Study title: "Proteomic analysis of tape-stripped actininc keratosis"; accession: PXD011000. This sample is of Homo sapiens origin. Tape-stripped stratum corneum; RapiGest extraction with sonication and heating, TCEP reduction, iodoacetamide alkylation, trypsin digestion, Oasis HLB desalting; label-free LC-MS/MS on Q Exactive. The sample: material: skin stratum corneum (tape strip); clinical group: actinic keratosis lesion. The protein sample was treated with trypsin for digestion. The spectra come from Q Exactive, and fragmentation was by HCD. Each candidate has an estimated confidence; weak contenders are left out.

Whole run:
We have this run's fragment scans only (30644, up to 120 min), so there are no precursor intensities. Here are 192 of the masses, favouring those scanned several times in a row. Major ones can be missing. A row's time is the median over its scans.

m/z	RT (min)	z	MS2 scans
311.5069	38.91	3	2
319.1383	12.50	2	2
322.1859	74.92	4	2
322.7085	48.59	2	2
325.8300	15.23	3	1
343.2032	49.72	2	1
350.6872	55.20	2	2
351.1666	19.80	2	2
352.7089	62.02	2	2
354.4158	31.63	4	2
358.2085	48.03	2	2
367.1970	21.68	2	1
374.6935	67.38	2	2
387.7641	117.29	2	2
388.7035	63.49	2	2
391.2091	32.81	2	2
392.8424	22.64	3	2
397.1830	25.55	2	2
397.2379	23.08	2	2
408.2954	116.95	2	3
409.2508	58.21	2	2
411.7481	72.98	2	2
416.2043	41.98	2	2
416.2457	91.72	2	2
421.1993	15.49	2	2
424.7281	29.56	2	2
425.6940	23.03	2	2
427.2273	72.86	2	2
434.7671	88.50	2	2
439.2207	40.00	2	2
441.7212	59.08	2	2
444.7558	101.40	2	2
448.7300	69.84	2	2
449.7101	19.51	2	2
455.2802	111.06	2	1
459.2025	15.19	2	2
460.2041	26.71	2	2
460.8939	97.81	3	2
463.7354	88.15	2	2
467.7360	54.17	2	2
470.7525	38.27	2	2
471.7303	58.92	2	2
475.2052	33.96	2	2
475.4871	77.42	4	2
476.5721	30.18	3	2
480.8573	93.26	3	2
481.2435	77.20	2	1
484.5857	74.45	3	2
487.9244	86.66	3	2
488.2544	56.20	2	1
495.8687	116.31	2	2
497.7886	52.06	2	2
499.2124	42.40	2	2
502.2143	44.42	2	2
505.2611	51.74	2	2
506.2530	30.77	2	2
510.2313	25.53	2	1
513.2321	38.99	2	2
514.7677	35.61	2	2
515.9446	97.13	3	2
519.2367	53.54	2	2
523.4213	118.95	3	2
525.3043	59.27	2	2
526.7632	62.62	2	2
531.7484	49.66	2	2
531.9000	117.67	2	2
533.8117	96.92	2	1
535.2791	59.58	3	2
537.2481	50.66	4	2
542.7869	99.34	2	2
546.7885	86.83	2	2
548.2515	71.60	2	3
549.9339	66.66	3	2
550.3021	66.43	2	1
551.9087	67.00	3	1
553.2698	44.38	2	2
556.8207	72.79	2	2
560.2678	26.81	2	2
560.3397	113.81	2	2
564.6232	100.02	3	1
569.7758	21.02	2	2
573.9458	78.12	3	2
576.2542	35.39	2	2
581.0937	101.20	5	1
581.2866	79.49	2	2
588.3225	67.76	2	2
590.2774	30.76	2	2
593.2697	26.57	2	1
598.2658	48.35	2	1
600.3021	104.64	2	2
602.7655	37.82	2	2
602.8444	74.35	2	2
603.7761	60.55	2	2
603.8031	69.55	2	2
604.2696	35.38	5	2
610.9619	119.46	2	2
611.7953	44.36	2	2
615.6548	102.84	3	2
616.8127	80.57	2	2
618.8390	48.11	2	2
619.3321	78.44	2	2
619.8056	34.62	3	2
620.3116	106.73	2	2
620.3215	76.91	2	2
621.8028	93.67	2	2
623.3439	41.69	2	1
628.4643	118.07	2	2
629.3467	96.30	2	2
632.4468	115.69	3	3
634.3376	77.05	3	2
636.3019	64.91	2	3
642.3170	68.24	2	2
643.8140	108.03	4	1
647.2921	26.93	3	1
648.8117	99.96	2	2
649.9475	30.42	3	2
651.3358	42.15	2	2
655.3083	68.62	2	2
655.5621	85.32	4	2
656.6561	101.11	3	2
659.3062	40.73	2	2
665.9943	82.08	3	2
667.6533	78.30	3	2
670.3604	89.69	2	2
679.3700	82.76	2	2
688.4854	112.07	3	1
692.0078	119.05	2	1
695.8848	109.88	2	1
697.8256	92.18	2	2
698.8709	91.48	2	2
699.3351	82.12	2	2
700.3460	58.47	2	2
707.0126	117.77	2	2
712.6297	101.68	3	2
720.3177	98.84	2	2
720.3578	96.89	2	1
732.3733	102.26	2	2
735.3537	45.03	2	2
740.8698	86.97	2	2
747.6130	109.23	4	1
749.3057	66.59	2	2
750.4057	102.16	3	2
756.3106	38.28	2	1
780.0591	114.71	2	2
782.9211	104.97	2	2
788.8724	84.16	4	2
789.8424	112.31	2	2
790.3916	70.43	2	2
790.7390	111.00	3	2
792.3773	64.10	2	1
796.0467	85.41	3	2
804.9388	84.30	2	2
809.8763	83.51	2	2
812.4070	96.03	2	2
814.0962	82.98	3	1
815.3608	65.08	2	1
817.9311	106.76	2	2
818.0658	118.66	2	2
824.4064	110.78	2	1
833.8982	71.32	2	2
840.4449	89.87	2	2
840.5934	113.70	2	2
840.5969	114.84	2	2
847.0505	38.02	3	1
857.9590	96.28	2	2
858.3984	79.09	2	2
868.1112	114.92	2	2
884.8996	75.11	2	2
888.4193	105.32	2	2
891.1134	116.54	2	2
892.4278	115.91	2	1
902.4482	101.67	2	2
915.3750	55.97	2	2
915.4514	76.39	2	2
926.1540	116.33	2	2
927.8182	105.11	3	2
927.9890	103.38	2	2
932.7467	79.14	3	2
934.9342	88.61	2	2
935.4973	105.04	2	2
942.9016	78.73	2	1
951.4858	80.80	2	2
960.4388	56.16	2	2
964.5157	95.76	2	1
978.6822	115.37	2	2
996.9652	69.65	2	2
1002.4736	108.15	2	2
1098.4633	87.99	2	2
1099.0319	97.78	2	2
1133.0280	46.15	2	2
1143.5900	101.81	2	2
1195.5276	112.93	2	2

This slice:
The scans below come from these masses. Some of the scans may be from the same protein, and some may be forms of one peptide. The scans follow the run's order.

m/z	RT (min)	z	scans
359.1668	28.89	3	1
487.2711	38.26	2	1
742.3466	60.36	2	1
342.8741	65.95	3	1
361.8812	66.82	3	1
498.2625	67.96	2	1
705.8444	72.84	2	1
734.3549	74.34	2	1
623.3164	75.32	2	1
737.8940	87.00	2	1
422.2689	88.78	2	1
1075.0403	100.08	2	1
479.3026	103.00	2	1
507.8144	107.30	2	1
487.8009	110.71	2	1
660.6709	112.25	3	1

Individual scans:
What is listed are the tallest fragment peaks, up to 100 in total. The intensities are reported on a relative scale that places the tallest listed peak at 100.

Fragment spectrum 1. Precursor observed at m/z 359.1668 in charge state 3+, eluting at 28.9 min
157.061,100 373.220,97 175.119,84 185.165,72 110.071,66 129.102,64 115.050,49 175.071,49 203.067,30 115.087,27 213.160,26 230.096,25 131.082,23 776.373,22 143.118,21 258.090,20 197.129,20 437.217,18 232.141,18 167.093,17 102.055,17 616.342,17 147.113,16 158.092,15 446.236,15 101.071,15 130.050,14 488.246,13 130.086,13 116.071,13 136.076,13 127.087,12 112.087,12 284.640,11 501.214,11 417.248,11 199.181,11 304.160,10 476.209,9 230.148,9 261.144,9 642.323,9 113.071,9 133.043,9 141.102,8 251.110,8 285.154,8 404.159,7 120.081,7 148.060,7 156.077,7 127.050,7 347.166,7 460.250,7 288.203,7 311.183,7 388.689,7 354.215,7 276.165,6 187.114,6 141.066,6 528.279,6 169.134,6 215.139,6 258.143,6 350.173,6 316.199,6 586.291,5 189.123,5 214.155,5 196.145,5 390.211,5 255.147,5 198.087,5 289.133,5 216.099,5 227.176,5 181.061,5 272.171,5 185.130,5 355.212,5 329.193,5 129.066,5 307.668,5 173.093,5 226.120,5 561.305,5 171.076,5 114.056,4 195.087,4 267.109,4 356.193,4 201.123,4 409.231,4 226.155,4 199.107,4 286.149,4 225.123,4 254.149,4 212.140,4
Top candidate: SDPC(cam)KDPTR 0.99
Ions assigned:
* 112.09 = immonium R-NH3
* 133.04 = immonium C(cam)
* 158.09 = y_1-NH3
* 175.07 = a_2
* 175.12 = y_1
* 187.11 = y_3++
* 203.07 = b_2
* 276.17 = y_2
* 355.21 = y_3-H2O
* 356.19 = y_3-NH3
* 373.22 = y_3
* 388.69 = y_6++
* 404.16 = internal C(cam)KD
* 437.22 = y_7++
* 488.25 = y_4
* 501.21 = internal DPC(cam)K
* 616.34 = y_5
* 776.37 = y_6

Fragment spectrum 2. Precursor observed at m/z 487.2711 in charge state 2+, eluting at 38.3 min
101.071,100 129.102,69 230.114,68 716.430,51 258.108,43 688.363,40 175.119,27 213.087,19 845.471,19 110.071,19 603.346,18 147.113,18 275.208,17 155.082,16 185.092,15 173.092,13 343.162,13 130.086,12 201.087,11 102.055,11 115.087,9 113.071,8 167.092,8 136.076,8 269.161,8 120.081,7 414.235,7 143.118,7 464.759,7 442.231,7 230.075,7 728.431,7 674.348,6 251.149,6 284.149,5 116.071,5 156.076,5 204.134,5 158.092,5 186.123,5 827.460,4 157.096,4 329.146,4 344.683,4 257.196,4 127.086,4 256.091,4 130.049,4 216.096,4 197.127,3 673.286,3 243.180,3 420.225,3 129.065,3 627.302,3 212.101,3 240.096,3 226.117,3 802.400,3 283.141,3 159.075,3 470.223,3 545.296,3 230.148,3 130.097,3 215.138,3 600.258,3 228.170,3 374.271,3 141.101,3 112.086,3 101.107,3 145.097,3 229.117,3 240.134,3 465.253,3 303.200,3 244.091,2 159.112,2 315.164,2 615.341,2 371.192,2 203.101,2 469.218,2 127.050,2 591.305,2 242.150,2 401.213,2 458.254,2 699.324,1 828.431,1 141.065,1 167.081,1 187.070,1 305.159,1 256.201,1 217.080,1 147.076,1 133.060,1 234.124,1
Top candidate: (cam)-AEIDNVKK 0.85
Ions assigned:
* 101.07 = a_1
* 101.11 = immonium K
* 102.06 = immonium E
* 129.07 = b_1
* 129.10 = y_1-H2O
* 130.09 = y_1-NH3
* 147.11 = y_1
* 228.17 = internal VK
* 229.12 = internal ID
* 230.08 = internal DN
* 230.11 = a_2
* 240.10 = b_2-H2O
* 257.20 = y_2-H2O
* 258.11 = b_2
* 275.21 = y_2
* 329.15 = internal DNV
* 343.16 = internal IDN
* 371.19 = b_3
* 414.24 = y_7-H2O++
* 442.23 = internal IDNV
* 600.26 = b_5
* 603.35 = y_5
* 699.32 = b_6
* 716.43 = y_6
* 827.46 = y_7-H2O
* 845.47 = y_7

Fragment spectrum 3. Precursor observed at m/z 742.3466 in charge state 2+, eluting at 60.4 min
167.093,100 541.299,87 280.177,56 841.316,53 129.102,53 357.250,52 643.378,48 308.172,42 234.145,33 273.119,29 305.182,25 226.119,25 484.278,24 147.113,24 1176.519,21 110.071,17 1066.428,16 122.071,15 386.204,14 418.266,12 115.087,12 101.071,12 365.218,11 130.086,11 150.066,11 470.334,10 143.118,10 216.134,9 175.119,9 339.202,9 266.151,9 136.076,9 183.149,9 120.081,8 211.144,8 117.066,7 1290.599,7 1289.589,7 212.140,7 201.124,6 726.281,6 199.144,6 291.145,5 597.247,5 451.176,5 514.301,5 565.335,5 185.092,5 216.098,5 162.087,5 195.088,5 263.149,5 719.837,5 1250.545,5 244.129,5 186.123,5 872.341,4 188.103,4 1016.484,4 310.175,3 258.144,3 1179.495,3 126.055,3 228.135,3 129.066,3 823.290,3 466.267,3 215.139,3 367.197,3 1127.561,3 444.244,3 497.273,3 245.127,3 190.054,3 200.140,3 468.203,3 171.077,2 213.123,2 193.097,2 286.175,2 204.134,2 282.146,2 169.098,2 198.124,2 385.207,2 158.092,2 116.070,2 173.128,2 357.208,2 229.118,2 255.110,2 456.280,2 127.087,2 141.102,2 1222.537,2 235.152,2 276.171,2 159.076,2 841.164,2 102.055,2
Top candidate: H(cam)LC(cam)EEDPQLASK 0.45 or (cam)-HLC(cam)EEDPQLASK 0.45
Too few site-determining ions to place the modification firmly.
Ions assigned (best match):
* 101.07 = immonium Q
* 102.06 = immonium E
* 110.07 = immonium H
* 129.10 = y_1-H2O
* 130.09 = y_1-NH3
* 147.11 = y_1
* 159.08 = internal AS
* 167.09 = a_1
* 198.12 = internal PQ-CO
* 216.13 = y_2-H2O
* 226.12 = internal PQ
* 234.15 = y_2
* 280.18 = a_2
* 305.18 = y_3
* 308.17 = b_2
* 339.20 = internal PQL
* 418.27 = y_4
* 468.20 = b_3
* 497.27 = internal PQLAS
* 597.25 = b_4
* 643.38 = y_6
* 726.28 = b_5
* 841.32 = b_6
* 1016.48 = y_9
* 1066.43 = b_8
* 1176.52 = y_10
* 1250.55 = b_10

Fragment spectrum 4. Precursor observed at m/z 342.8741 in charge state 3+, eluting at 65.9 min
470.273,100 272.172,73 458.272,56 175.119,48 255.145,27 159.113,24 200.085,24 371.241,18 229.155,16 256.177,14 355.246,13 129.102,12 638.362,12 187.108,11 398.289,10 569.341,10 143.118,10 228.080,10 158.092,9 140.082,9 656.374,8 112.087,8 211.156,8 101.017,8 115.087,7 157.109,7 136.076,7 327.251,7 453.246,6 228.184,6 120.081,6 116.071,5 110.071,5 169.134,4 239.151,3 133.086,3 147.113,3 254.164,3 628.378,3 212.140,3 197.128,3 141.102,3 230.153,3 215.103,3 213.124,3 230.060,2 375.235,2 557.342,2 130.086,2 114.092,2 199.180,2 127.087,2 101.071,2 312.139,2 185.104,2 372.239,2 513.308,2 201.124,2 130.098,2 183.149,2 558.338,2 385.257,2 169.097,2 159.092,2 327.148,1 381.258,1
Top candidate: RVVDVSVPR 0.99
Ions assigned:
* 112.09 = immonium R-NH3
* 120.08 = b_2-NH3++
* 157.11 = y_1-H2O
* 158.09 = y_1-NH3
* 159.11 = internal VS-CO
* 169.10 = internal VS-H2O
* 169.13 = internal VP-CO
* 175.12 = y_1
* 187.11 = internal VS
* 197.13 = internal VP
* 215.10 = internal VD
* 228.18 = a_2
* 239.15 = b_2-NH3
* 254.16 = y_2-H2O
* 255.15 = y_2-NH3
* 256.18 = b_2
* 272.17 = y_2
* 327.25 = a_3
* 355.25 = b_3
* 371.24 = y_3
* 453.25 = b_4-NH3
* 458.27 = y_4
* 470.27 = b_4
* 557.34 = y_5
* 569.34 = b_5
* 628.38 = a_6
* 638.36 = b_6-H2O
* 656.37 = b_6

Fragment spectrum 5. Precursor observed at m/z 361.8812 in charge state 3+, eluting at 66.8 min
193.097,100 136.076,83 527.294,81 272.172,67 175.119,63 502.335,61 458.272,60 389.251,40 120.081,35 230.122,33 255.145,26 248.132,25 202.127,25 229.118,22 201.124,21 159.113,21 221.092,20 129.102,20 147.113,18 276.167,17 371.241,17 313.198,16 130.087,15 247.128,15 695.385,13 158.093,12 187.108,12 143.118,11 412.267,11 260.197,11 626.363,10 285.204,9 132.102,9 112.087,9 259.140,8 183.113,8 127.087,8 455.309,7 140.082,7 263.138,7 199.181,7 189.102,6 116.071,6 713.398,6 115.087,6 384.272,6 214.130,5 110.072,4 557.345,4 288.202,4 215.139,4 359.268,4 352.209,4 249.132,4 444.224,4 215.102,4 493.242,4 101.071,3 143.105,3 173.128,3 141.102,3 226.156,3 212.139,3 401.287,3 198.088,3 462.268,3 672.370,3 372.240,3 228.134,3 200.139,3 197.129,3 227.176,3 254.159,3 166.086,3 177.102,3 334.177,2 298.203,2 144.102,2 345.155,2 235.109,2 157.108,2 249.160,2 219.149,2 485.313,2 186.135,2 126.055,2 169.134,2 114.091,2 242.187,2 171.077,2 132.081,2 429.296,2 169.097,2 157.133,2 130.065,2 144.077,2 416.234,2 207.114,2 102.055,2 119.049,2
Relative to scan 4, this peptide measures about 57.02 Da heavier. The peaks in common include that scan's y_1, y_2, y_3, y_4 and y_5. Moved by the same mass: scan 4's b_2 to 313.20, b_3 to 412.27, b_4 to 527.29, b_5 to 626.36, b_6 to 713.40.
Top candidate: (cam)-RVVDVSVPR 0.80
Ions assigned:
* 112.09 = immonium R-NH3
* 157.11 = y_1-H2O
* 158.09 = y_1-NH3
* 175.12 = y_1
* 186.14 = a_1
* 214.13 = b_1
* 255.15 = y_2-NH3
* 272.17 = y_2
* 285.20 = a_2
* 313.20 = b_2
* 371.24 = y_3
* 384.27 = a_3
* 412.27 = b_3
* 458.27 = y_4
* 527.29 = b_4
* 557.35 = y_5
* 626.36 = b_5
* 672.37 = y_6
* 695.39 = b_6-H2O
* 713.40 = b_6

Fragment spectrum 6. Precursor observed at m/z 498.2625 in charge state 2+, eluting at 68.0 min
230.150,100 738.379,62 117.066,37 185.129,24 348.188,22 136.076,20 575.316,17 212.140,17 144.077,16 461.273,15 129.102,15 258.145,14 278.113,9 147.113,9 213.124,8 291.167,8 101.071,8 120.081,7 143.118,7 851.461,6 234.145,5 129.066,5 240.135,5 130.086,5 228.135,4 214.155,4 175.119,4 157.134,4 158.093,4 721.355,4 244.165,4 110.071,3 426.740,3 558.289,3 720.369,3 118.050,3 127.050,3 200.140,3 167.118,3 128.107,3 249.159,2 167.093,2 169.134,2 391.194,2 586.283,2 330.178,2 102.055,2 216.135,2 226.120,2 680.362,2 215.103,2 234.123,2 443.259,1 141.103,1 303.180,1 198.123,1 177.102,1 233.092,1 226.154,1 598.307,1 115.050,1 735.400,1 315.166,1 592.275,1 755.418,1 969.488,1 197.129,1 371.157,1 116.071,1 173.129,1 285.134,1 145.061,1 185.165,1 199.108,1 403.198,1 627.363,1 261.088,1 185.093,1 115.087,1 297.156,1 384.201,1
Top candidate: (cam)-SLYNLGGSK 0.85
Ions assigned:
* 115.05 = internal GG
* 117.07 = a_1
* 129.10 = y_1-H2O
* 130.09 = y_1-NH3
* 136.08 = immonium Y
* 145.06 = b_1
* 147.11 = y_1
* 200.14 = internal NL-CO
* 216.14 = y_2-H2O
* 228.14 = internal NL
* 230.15 = a_2
* 234.15 = y_2
* 240.14 = b_2-H2O
* 258.15 = b_2
* 278.11 = internal YN
* 291.17 = y_3
* 315.17 = internal LGGS
* 330.18 = y_4-H2O
* 348.19 = y_4
* 403.20 = b_3-H2O
* 443.26 = y_5-H2O
* 461.27 = y_5
* 558.29 = y_6-NH3
* 575.32 = y_6
* 720.37 = y_7-H2O
* 721.36 = y_7-NH3
* 738.38 = y_7
* 851.46 = y_8

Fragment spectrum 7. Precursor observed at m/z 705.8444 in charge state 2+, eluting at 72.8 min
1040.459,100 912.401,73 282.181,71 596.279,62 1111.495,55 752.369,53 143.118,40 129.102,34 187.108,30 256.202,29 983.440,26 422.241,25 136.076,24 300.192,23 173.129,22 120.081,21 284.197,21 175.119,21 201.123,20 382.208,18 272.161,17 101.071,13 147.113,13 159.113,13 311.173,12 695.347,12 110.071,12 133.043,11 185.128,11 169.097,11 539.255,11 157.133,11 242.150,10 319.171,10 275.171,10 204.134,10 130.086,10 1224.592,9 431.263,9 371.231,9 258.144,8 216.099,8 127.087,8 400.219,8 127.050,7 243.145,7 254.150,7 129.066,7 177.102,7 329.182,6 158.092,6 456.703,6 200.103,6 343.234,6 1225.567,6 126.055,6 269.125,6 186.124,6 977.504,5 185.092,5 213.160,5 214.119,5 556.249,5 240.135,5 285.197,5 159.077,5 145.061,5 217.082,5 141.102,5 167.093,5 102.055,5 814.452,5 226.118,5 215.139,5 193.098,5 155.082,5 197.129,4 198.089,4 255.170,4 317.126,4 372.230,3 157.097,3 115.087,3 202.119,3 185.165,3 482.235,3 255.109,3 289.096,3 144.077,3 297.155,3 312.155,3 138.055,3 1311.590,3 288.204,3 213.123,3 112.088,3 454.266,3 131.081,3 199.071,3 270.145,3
Top candidate: VSLAGAC(cam)GVGGYGSR 0.99
Ions assigned:
* 101.07 = internal AG-CO
* 112.09 = immonium R-NH3
* 127.05 = internal GS-H2O
* 129.07 = internal AG
* 129.10 = internal GV-CO
* 133.04 = immonium C(cam)
* 136.08 = immonium Y
* 145.06 = internal GS
* 157.10 = internal GV
* 157.13 = internal LA-CO
* 158.09 = y_1-NH3
* 159.11 = a_2
* 169.10 = b_2-H2O
* 173.13 = internal SL-CO
* 175.12 = y_1
* 185.13 = internal LA
* 187.11 = b_2
* 200.10 = internal AGA
* 201.12 = internal SL
* 214.12 = internal GVG
* 242.15 = internal LAG
* 254.15 = internal SLA-H2O
* 272.16 = internal SLA
* 282.18 = b_3-H2O
* 289.10 = internal GAC(cam)
* 300.19 = b_3
* 317.13 = internal C(cam)GV
* 319.17 = y_3
* 329.18 = internal SLAG
* 343.23 = a_4
* 371.23 = b_4
* 456.70 = y_9++
* 482.24 = y_4
* 539.26 = y_5
* 556.25 = y_12++
* 596.28 = y_6
* 695.35 = y_7
* 752.37 = y_8
* 912.40 = y_9
* 983.44 = y_10
* 1040.46 = y_11
* 1111.50 = y_12

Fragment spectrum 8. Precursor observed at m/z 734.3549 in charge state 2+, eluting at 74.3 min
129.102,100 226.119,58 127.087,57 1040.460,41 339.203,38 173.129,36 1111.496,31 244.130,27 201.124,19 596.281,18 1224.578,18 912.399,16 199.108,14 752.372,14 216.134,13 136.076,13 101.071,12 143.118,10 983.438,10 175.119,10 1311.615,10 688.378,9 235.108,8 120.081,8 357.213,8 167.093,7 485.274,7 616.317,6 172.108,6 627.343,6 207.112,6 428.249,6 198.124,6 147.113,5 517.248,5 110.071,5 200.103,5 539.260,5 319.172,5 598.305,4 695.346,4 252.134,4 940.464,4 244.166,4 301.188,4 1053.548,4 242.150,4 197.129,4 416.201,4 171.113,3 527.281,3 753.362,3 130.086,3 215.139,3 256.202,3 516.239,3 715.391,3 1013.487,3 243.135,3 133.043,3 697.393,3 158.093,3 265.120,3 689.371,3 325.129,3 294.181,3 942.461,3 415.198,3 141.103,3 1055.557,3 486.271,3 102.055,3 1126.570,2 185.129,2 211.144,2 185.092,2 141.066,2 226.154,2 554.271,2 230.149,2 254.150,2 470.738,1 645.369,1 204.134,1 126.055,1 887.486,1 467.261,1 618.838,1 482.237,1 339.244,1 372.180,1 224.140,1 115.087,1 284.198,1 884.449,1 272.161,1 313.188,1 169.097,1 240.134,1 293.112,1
Compared with scan 7, this peptide measures about 57.02 Da heavier. The peaks in common include scan 7's y_5, y_6, y_7, y_8, y_9, y_10, y_11 and y_12. Shifted by that mass: scan 7's b_2 to 244.13, b_3 to 357.21, b_4 to 428.25.
Top candidate: (cam)-VSLAGAC(cam)GVGGYGSR 0.85
Ions assigned:
* 129.10 = a_1
* 133.04 = immonium C(cam)
* 136.08 = immonium Y
* 158.09 = y_1-NH3
* 173.13 = internal SL-CO
* 175.12 = y_1
* 185.13 = internal LA
* 200.10 = internal AGA
* 201.12 = internal SL
* 216.13 = a_2
* 226.12 = b_2-H2O
* 242.15 = internal LAG
* 244.13 = b_2
* 254.15 = internal SLA-H2O
* 272.16 = internal SLA
* 313.19 = internal LAGA
* 319.17 = y_3
* 339.20 = b_3-H2O
* 357.21 = b_3
* 428.25 = b_4
* 467.26 = b_5-H2O
* 482.24 = y_4
* 485.27 = b_5
* 539.26 = y_5
* 596.28 = y_6
* 695.35 = y_7
* 752.37 = y_8
* 912.40 = y_9
* 983.44 = y_10
* 1040.46 = y_11
* 1111.50 = y_12
* 1224.58 = y_13
* 1311.62 = y_14

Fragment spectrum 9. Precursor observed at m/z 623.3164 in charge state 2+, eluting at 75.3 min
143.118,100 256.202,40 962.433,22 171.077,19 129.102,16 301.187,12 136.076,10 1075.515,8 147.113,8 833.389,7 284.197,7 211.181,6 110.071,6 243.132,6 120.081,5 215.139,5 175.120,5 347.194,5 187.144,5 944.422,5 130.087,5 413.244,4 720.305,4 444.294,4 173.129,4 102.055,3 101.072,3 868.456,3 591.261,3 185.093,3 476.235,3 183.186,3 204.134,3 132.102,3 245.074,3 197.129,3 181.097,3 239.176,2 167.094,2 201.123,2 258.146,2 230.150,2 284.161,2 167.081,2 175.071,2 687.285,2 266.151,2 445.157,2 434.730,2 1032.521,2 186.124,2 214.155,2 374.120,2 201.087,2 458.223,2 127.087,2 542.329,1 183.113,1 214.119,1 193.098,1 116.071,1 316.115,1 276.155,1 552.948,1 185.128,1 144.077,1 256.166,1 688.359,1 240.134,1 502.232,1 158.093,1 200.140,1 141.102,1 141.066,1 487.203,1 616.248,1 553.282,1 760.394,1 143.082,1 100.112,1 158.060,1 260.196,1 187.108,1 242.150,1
Top candidate: (cam)-IIEIEDEAEK 0.90
Ions assigned:
* 102.06 = immonium E
* 129.10 = y_1-H2O
* 130.09 = y_1-NH3
* 143.12 = a_1
* 147.11 = y_1
* 201.09 = internal EA
* 215.14 = internal IE-CO
* 243.13 = internal IE
* 256.20 = a_2
* 258.15 = y_2-H2O
* 276.16 = y_2
* 284.20 = b_2
* 316.12 = internal DEA
* 347.19 = y_3
* 374.12 = internal EDE
* 413.24 = b_3
* 445.16 = internal EDEA
* 458.22 = y_4-H2O
* 476.24 = y_4
* 487.20 = internal EIED
* 591.26 = y_5
* 720.31 = y_6
* 833.39 = y_7
* 944.42 = y_8-H2O
* 962.43 = y_8
* 1075.52 = y_9

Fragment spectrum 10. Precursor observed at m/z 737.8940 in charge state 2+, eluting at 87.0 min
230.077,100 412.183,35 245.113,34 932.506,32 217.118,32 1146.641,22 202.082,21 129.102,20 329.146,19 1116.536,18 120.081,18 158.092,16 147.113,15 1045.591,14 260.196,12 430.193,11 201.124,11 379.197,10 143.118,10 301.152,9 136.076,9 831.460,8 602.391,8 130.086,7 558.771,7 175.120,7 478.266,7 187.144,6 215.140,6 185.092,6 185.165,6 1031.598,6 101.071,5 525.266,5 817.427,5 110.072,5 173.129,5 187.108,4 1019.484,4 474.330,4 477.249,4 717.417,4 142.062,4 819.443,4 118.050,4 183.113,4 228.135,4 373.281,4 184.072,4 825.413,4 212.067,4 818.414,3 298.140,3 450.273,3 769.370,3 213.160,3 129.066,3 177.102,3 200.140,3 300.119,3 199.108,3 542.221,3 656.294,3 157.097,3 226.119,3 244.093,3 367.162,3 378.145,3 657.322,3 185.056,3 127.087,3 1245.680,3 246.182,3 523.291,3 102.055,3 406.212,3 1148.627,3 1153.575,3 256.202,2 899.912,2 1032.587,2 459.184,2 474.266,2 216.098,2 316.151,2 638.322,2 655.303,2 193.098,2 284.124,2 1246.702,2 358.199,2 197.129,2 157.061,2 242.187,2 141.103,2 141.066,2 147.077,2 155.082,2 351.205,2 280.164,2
Top candidate: (cam)-GDVTITNDGATILK 0.75
Ions assigned:
* 101.07 = internal GA-CO
* 129.07 = internal GA
* 129.10 = y_1-H2O
* 130.09 = y_1-NH3
* 147.11 = y_1
* 173.13 = internal VT-CO
* 183.11 = internal VT-H2O
* 187.14 = internal TI-CO
* 197.13 = internal TI-H2O
* 201.12 = internal VT
* 202.08 = a_2
* 212.07 = b_2-H2O
* 215.14 = internal TI
* 216.10 = internal TN
* 230.08 = b_2
* 242.19 = y_2-H2O
* 244.09 = internal DGA
* 260.20 = y_2
* 298.14 = internal DVT-H2O
* 301.15 = a_3
* 316.15 = internal DVT
* 329.15 = b_3
* 373.28 = y_3
* 412.18 = b_4-H2O
* 430.19 = b_4
* 474.33 = y_4
* 525.27 = b_5-H2O
* 602.39 = y_6
* 717.42 = y_7
* 831.46 = y_8
* 932.51 = y_9
* 1045.59 = y_10
* 1146.64 = y_11

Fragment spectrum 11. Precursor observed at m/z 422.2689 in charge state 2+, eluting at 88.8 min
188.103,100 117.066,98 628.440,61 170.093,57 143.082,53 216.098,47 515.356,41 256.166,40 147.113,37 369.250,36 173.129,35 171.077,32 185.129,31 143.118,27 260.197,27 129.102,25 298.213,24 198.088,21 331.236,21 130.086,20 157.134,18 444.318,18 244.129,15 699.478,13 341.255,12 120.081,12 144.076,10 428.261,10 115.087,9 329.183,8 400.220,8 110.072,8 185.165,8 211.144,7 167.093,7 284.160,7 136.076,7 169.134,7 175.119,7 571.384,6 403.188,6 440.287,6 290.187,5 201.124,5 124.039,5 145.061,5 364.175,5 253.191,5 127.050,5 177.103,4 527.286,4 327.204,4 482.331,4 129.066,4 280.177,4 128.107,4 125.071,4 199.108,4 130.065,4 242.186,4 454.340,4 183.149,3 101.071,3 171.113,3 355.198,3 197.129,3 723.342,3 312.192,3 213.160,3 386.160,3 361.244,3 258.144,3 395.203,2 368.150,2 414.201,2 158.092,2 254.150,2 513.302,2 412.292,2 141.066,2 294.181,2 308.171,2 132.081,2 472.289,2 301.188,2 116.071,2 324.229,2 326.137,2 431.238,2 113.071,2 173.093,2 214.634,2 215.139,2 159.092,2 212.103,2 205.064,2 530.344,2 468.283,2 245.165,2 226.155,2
Top candidate: (cam)-SALALAIK 0.85
Ions assigned:
* 117.07 = a_1
* 129.10 = y_1-H2O
* 130.09 = y_1-NH3
* 145.06 = b_1
* 147.11 = y_1
* 157.13 = internal AL-CO
* 185.13 = internal AL
* 188.10 = a_2
* 198.09 = b_2-H2O
* 216.10 = b_2
* 242.19 = y_2-H2O
* 256.17 = internal ALA
* 260.20 = y_2
* 298.21 = internal LAL
* 301.19 = a_3
* 329.18 = b_3
* 331.24 = y_3
* 369.25 = internal ALAL
* 400.22 = b_4
* 444.32 = y_4
* 513.30 = b_5
* 515.36 = y_5
* 628.44 = y_6
* 699.48 = y_7

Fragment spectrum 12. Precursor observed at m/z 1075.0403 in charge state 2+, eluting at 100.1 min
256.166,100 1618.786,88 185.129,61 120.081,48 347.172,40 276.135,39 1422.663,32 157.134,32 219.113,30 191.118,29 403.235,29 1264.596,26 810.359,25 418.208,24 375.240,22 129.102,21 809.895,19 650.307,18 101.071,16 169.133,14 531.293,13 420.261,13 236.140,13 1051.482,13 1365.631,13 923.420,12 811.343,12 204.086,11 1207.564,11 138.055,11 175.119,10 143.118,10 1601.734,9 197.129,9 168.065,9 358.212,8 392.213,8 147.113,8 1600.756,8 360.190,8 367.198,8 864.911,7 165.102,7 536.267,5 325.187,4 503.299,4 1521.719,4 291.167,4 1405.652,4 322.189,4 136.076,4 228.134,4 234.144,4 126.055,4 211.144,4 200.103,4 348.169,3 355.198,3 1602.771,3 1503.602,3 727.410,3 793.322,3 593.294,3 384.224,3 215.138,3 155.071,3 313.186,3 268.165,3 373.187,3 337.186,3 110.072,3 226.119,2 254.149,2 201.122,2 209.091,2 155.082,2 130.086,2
Top candidate: AIAFQPVGTGGVQLC(cam)GGGSTGSK 0.99
Ions assigned:
* 101.07 = immonium Q
* 120.08 = immonium F
* 129.10 = y_1-H2O
* 130.09 = y_1-NH3
* 147.11 = y_1
* 157.13 = a_2
* 169.13 = internal PV-CO
* 185.13 = b_2
* 191.12 = internal AF-CO
* 197.13 = internal PV
* 219.11 = internal AF
* 226.12 = internal QP
* 228.13 = internal VQ
* 234.14 = y_2
* 254.15 = internal PVG
* 256.17 = b_3
* 276.14 = internal FQ
* 291.17 = y_3
* 325.19 = internal QPV
* 347.17 = internal AFQ
* 355.20 = internal PVGT
* 373.19 = internal FQP
* 375.24 = a_4
* 392.21 = y_4
* 403.24 = b_4
* 503.30 = a_5
* 531.29 = b_5
* 536.27 = y_6
* 593.29 = y_7
* 650.31 = y_8
* 727.41 = b_7
* 793.32 = y_9-NH3
* 809.90 = y_18++
* 864.91 = y_19-H2O++
* 923.42 = y_10
* 1051.48 = y_11
* 1207.56 = y_13
* 1264.60 = y_14
* 1365.63 = y_15
* 1405.65 = y_16-NH3
* 1422.66 = y_16
* 1521.72 = y_17
* 1600.76 = y_18-H2O
* 1601.73 = y_18-NH3
* 1618.79 = y_18

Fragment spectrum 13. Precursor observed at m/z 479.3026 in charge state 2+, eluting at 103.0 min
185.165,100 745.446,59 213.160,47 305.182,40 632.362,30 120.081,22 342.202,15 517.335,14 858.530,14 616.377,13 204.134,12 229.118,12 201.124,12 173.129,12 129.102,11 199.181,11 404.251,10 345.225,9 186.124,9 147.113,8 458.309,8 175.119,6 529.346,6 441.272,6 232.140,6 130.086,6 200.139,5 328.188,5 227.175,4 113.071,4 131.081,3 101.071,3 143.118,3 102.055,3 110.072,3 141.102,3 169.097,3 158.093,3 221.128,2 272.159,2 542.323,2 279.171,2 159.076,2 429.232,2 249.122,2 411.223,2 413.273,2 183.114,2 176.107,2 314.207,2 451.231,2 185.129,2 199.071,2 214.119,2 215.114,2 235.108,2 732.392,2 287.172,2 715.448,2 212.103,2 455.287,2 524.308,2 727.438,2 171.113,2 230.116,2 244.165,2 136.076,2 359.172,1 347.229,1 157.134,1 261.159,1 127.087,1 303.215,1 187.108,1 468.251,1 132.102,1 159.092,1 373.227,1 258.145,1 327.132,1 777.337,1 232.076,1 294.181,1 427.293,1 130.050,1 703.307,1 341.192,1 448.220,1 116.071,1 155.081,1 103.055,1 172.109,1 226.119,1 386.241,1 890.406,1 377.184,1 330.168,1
Top candidate: VLIDLVTGK 0.99
Ions assigned:
* 129.10 = y_1-H2O
* 130.09 = y_1-NH3
* 131.08 = internal TG-CO
* 147.11 = y_1
* 159.08 = internal TG
* 173.13 = internal VT-CO
* 183.11 = internal VT-H2O
* 185.17 = a_2
* 186.12 = y_2-H2O
* 187.11 = y_2-NH3
* 199.18 = internal LI-CO
* 201.12 = internal VT
* 204.13 = y_2
* 213.16 = b_2
* 227.18 = internal LI
* 229.12 = internal ID
* 258.15 = internal VTG
* 287.17 = y_3-H2O
* 305.18 = y_3
* 314.21 = internal LVT
* 328.19 = internal DLV
* 342.20 = internal LID
* 373.23 = y_7++
* 386.24 = y_4-H2O
* 404.25 = y_4
* 413.27 = a_4
* 429.23 = internal DLVT
* 441.27 = b_4
* 455.29 = internal LIDL
* 517.34 = y_5
* 632.36 = y_6
* 727.44 = y_7-H2O
* 745.45 = y_7
* 858.53 = y_8

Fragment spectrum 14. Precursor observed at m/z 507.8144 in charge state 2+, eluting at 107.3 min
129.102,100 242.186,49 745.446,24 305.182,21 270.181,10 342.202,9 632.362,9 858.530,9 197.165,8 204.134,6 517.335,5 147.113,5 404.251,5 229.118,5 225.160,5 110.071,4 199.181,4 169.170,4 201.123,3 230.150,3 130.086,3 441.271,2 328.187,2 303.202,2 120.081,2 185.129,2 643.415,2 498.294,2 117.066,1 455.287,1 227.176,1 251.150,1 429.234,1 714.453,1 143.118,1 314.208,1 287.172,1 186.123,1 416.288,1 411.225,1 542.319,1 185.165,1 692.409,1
Relative to scan 13, the neutral mass is about 57.02 Da heavier. Recurring here: that scan's y_1, y_2, y_3, y_4, y_5, y_6, y_7 and y_8. Moved by the same mass: that scan's b_2 to 270.18, b_4 to 498.29.
Top candidate: (cam)-VLIDLVTGK 0.90
Ions assigned:
* 129.10 = a_1
* 130.09 = y_1-NH3
* 147.11 = y_1
* 186.12 = y_2-H2O
* 199.18 = internal LI-CO
* 201.12 = internal VT
* 204.13 = y_2
* 227.18 = internal LI
* 229.12 = internal ID
* 242.19 = a_2
* 270.18 = b_2
* 287.17 = y_3-H2O
* 305.18 = y_3
* 314.21 = internal LVT
* 328.19 = internal DLV
* 342.20 = internal LID
* 404.25 = y_4
* 429.23 = internal DLVT
* 441.27 = internal IDLV
* 455.29 = internal LIDL
* 498.29 = b_4
* 517.34 = y_5
* 632.36 = y_6
* 745.45 = y_7
* 858.53 = y_8

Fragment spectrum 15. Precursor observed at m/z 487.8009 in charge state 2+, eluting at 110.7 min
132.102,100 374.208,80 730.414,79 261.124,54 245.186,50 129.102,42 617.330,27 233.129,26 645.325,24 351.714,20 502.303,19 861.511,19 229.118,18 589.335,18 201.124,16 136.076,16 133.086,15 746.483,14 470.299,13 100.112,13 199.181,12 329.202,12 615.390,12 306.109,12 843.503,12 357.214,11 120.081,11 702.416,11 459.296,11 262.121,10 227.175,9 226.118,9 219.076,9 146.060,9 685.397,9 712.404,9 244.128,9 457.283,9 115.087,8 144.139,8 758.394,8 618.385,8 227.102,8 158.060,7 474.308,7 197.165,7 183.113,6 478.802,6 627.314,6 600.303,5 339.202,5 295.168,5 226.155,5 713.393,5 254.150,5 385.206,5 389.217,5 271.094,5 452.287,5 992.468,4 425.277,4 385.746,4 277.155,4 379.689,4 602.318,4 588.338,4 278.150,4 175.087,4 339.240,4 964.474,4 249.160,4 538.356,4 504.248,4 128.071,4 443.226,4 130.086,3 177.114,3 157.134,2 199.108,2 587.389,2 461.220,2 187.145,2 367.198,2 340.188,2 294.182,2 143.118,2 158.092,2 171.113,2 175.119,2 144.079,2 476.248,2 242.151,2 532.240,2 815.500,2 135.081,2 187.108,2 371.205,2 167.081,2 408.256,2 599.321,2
Top candidate: IDKPYLLL 0.99
Ions assigned:
* 132.10 = y_1
* 136.08 = immonium Y
* 201.12 = a_2
* 227.18 = y_2-H2O
* 229.12 = b_2
* 245.19 = y_2
* 339.20 = b_3-H2O
* 340.19 = b_3-NH3
* 357.21 = b_3
* 374.21 = internal PYL
* 389.22 = internal KPY
* 502.30 = internal KPYL
* 504.25 = internal DKPY
* 589.34 = a_5
* 599.32 = b_5-H2O
* 600.30 = b_5-NH3
* 617.33 = b_5
* 618.39 = y_5
* 702.42 = a_6
* 712.40 = b_6-H2O
* 713.39 = b_6-NH3
* 730.41 = b_6
* 746.48 = y_6
* 815.50 = a_7
* 843.50 = b_7
* 861.51 = y_7

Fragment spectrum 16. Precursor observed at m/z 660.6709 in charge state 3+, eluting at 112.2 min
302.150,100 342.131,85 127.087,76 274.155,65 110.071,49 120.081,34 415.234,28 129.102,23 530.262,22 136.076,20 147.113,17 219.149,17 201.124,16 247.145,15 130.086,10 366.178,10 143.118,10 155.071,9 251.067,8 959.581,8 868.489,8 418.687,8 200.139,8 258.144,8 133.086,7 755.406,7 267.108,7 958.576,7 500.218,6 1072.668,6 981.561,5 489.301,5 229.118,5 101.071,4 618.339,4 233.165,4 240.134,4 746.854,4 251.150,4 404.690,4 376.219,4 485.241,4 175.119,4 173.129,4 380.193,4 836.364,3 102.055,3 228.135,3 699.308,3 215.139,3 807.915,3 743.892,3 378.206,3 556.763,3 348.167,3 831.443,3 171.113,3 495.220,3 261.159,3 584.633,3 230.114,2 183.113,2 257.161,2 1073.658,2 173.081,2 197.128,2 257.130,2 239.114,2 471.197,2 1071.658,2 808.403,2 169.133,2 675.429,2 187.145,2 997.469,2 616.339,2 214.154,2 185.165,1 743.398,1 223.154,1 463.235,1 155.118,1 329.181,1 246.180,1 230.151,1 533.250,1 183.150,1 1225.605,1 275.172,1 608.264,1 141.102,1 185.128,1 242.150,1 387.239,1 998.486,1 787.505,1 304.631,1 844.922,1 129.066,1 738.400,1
Top candidate: DLHEGFHYIIHELTQK 0.99
Ions assigned:
* 101.07 = immonium Q
* 102.06 = immonium E
* 110.07 = immonium H
* 120.08 = immonium F
* 129.10 = y_1-H2O
* 130.09 = y_1-NH3
* 136.08 = immonium Y
* 147.11 = y_1
* 201.12 = a_2
* 229.12 = b_2
* 257.16 = y_2-H2O
* 258.14 = y_2-NH3
* 275.17 = y_2
* 348.17 = b_3-H2O
* 366.18 = b_3
* 376.22 = y_3
* 378.21 = y_6++
* 380.19 = internal LHE
* 418.69 = b_7++
* 471.20 = internal HEGF
* 489.30 = y_4
* 495.22 = b_4
* 500.22 = b_8++
* 556.76 = b_9++
* 584.63 = y_14+++
* 618.34 = y_5
* 699.31 = b_6
* 743.40 = y_12++
* 755.41 = y_6
* 807.92 = y_13++
* 836.36 = b_7
* 868.49 = y_7
* 1225.61 = b_10

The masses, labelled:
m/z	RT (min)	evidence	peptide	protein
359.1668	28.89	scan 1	SDPC(cam)KDPTR	CDSN
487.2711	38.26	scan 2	(cam)-AEIDNVKK	KRT5 (or a close relative)
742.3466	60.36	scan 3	H(cam)LC(cam)EEDPQLASK (site uncertain)	CARD18
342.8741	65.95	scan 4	RVVDVSVPR	SERPINA12
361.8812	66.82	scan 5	(cam)-RVVDVSVPR (uncertain)	SERPINA12, if the peptide is right
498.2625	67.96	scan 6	(cam)-SLYNLGGSK	KRT5 (or a close relative)
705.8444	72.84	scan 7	VSLAGAC(cam)GVGGYGSR	KRT5 (or a close relative)
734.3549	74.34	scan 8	(cam)-VSLAGAC(cam)GVGGYGSR	KRT5 (or a close relative)
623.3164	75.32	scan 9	(cam)-IIEIEDEAEK	TRIM29
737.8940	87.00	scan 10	(cam)-GDVTITNDGATILK (uncertain)	TCP1 (or a close relative), if the peptide is right
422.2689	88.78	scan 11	(cam)-SALALAIK	PSMA4
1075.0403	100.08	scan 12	AIAFQPVGTGGVQLC(cam)GGGSTGSK	CDSN
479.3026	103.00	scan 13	VLIDLVTGK	CARD18
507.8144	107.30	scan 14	(cam)-VLIDLVTGK	CARD18
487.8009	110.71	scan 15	IDKPYLLL	SERPINA12
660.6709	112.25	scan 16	DLHEGFHYIIHELTQK	SERPINA12

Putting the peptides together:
- Scans 1 and 12: 2 peptides of Corneodesmosin (CDSN, Q15517). These scans cover residues 39-47 and 366-388 of its 529 residues.
- Scans 2, 6, 7 and 8: 3 peptides of Keratin, type II cytoskeletal 5 (KRT5, P13647). These scans cover residues 49-72 and 398-405 of its 590 residues.
- Scans 3, 13 and 14: 2 peptides of Caspase recruitment domain-containing protein 18 (CARD18, P57730). These scans cover residues 56-64 and 75-86 of its 90 residues.
- Scans 4, 15 and 16: 3 peptides of Serpin A12 (SERPINA12, Q8IW75). These scans cover residues 111-126, 302-310 and 386-393 of its 414 residues. Scan 5 may belong here too.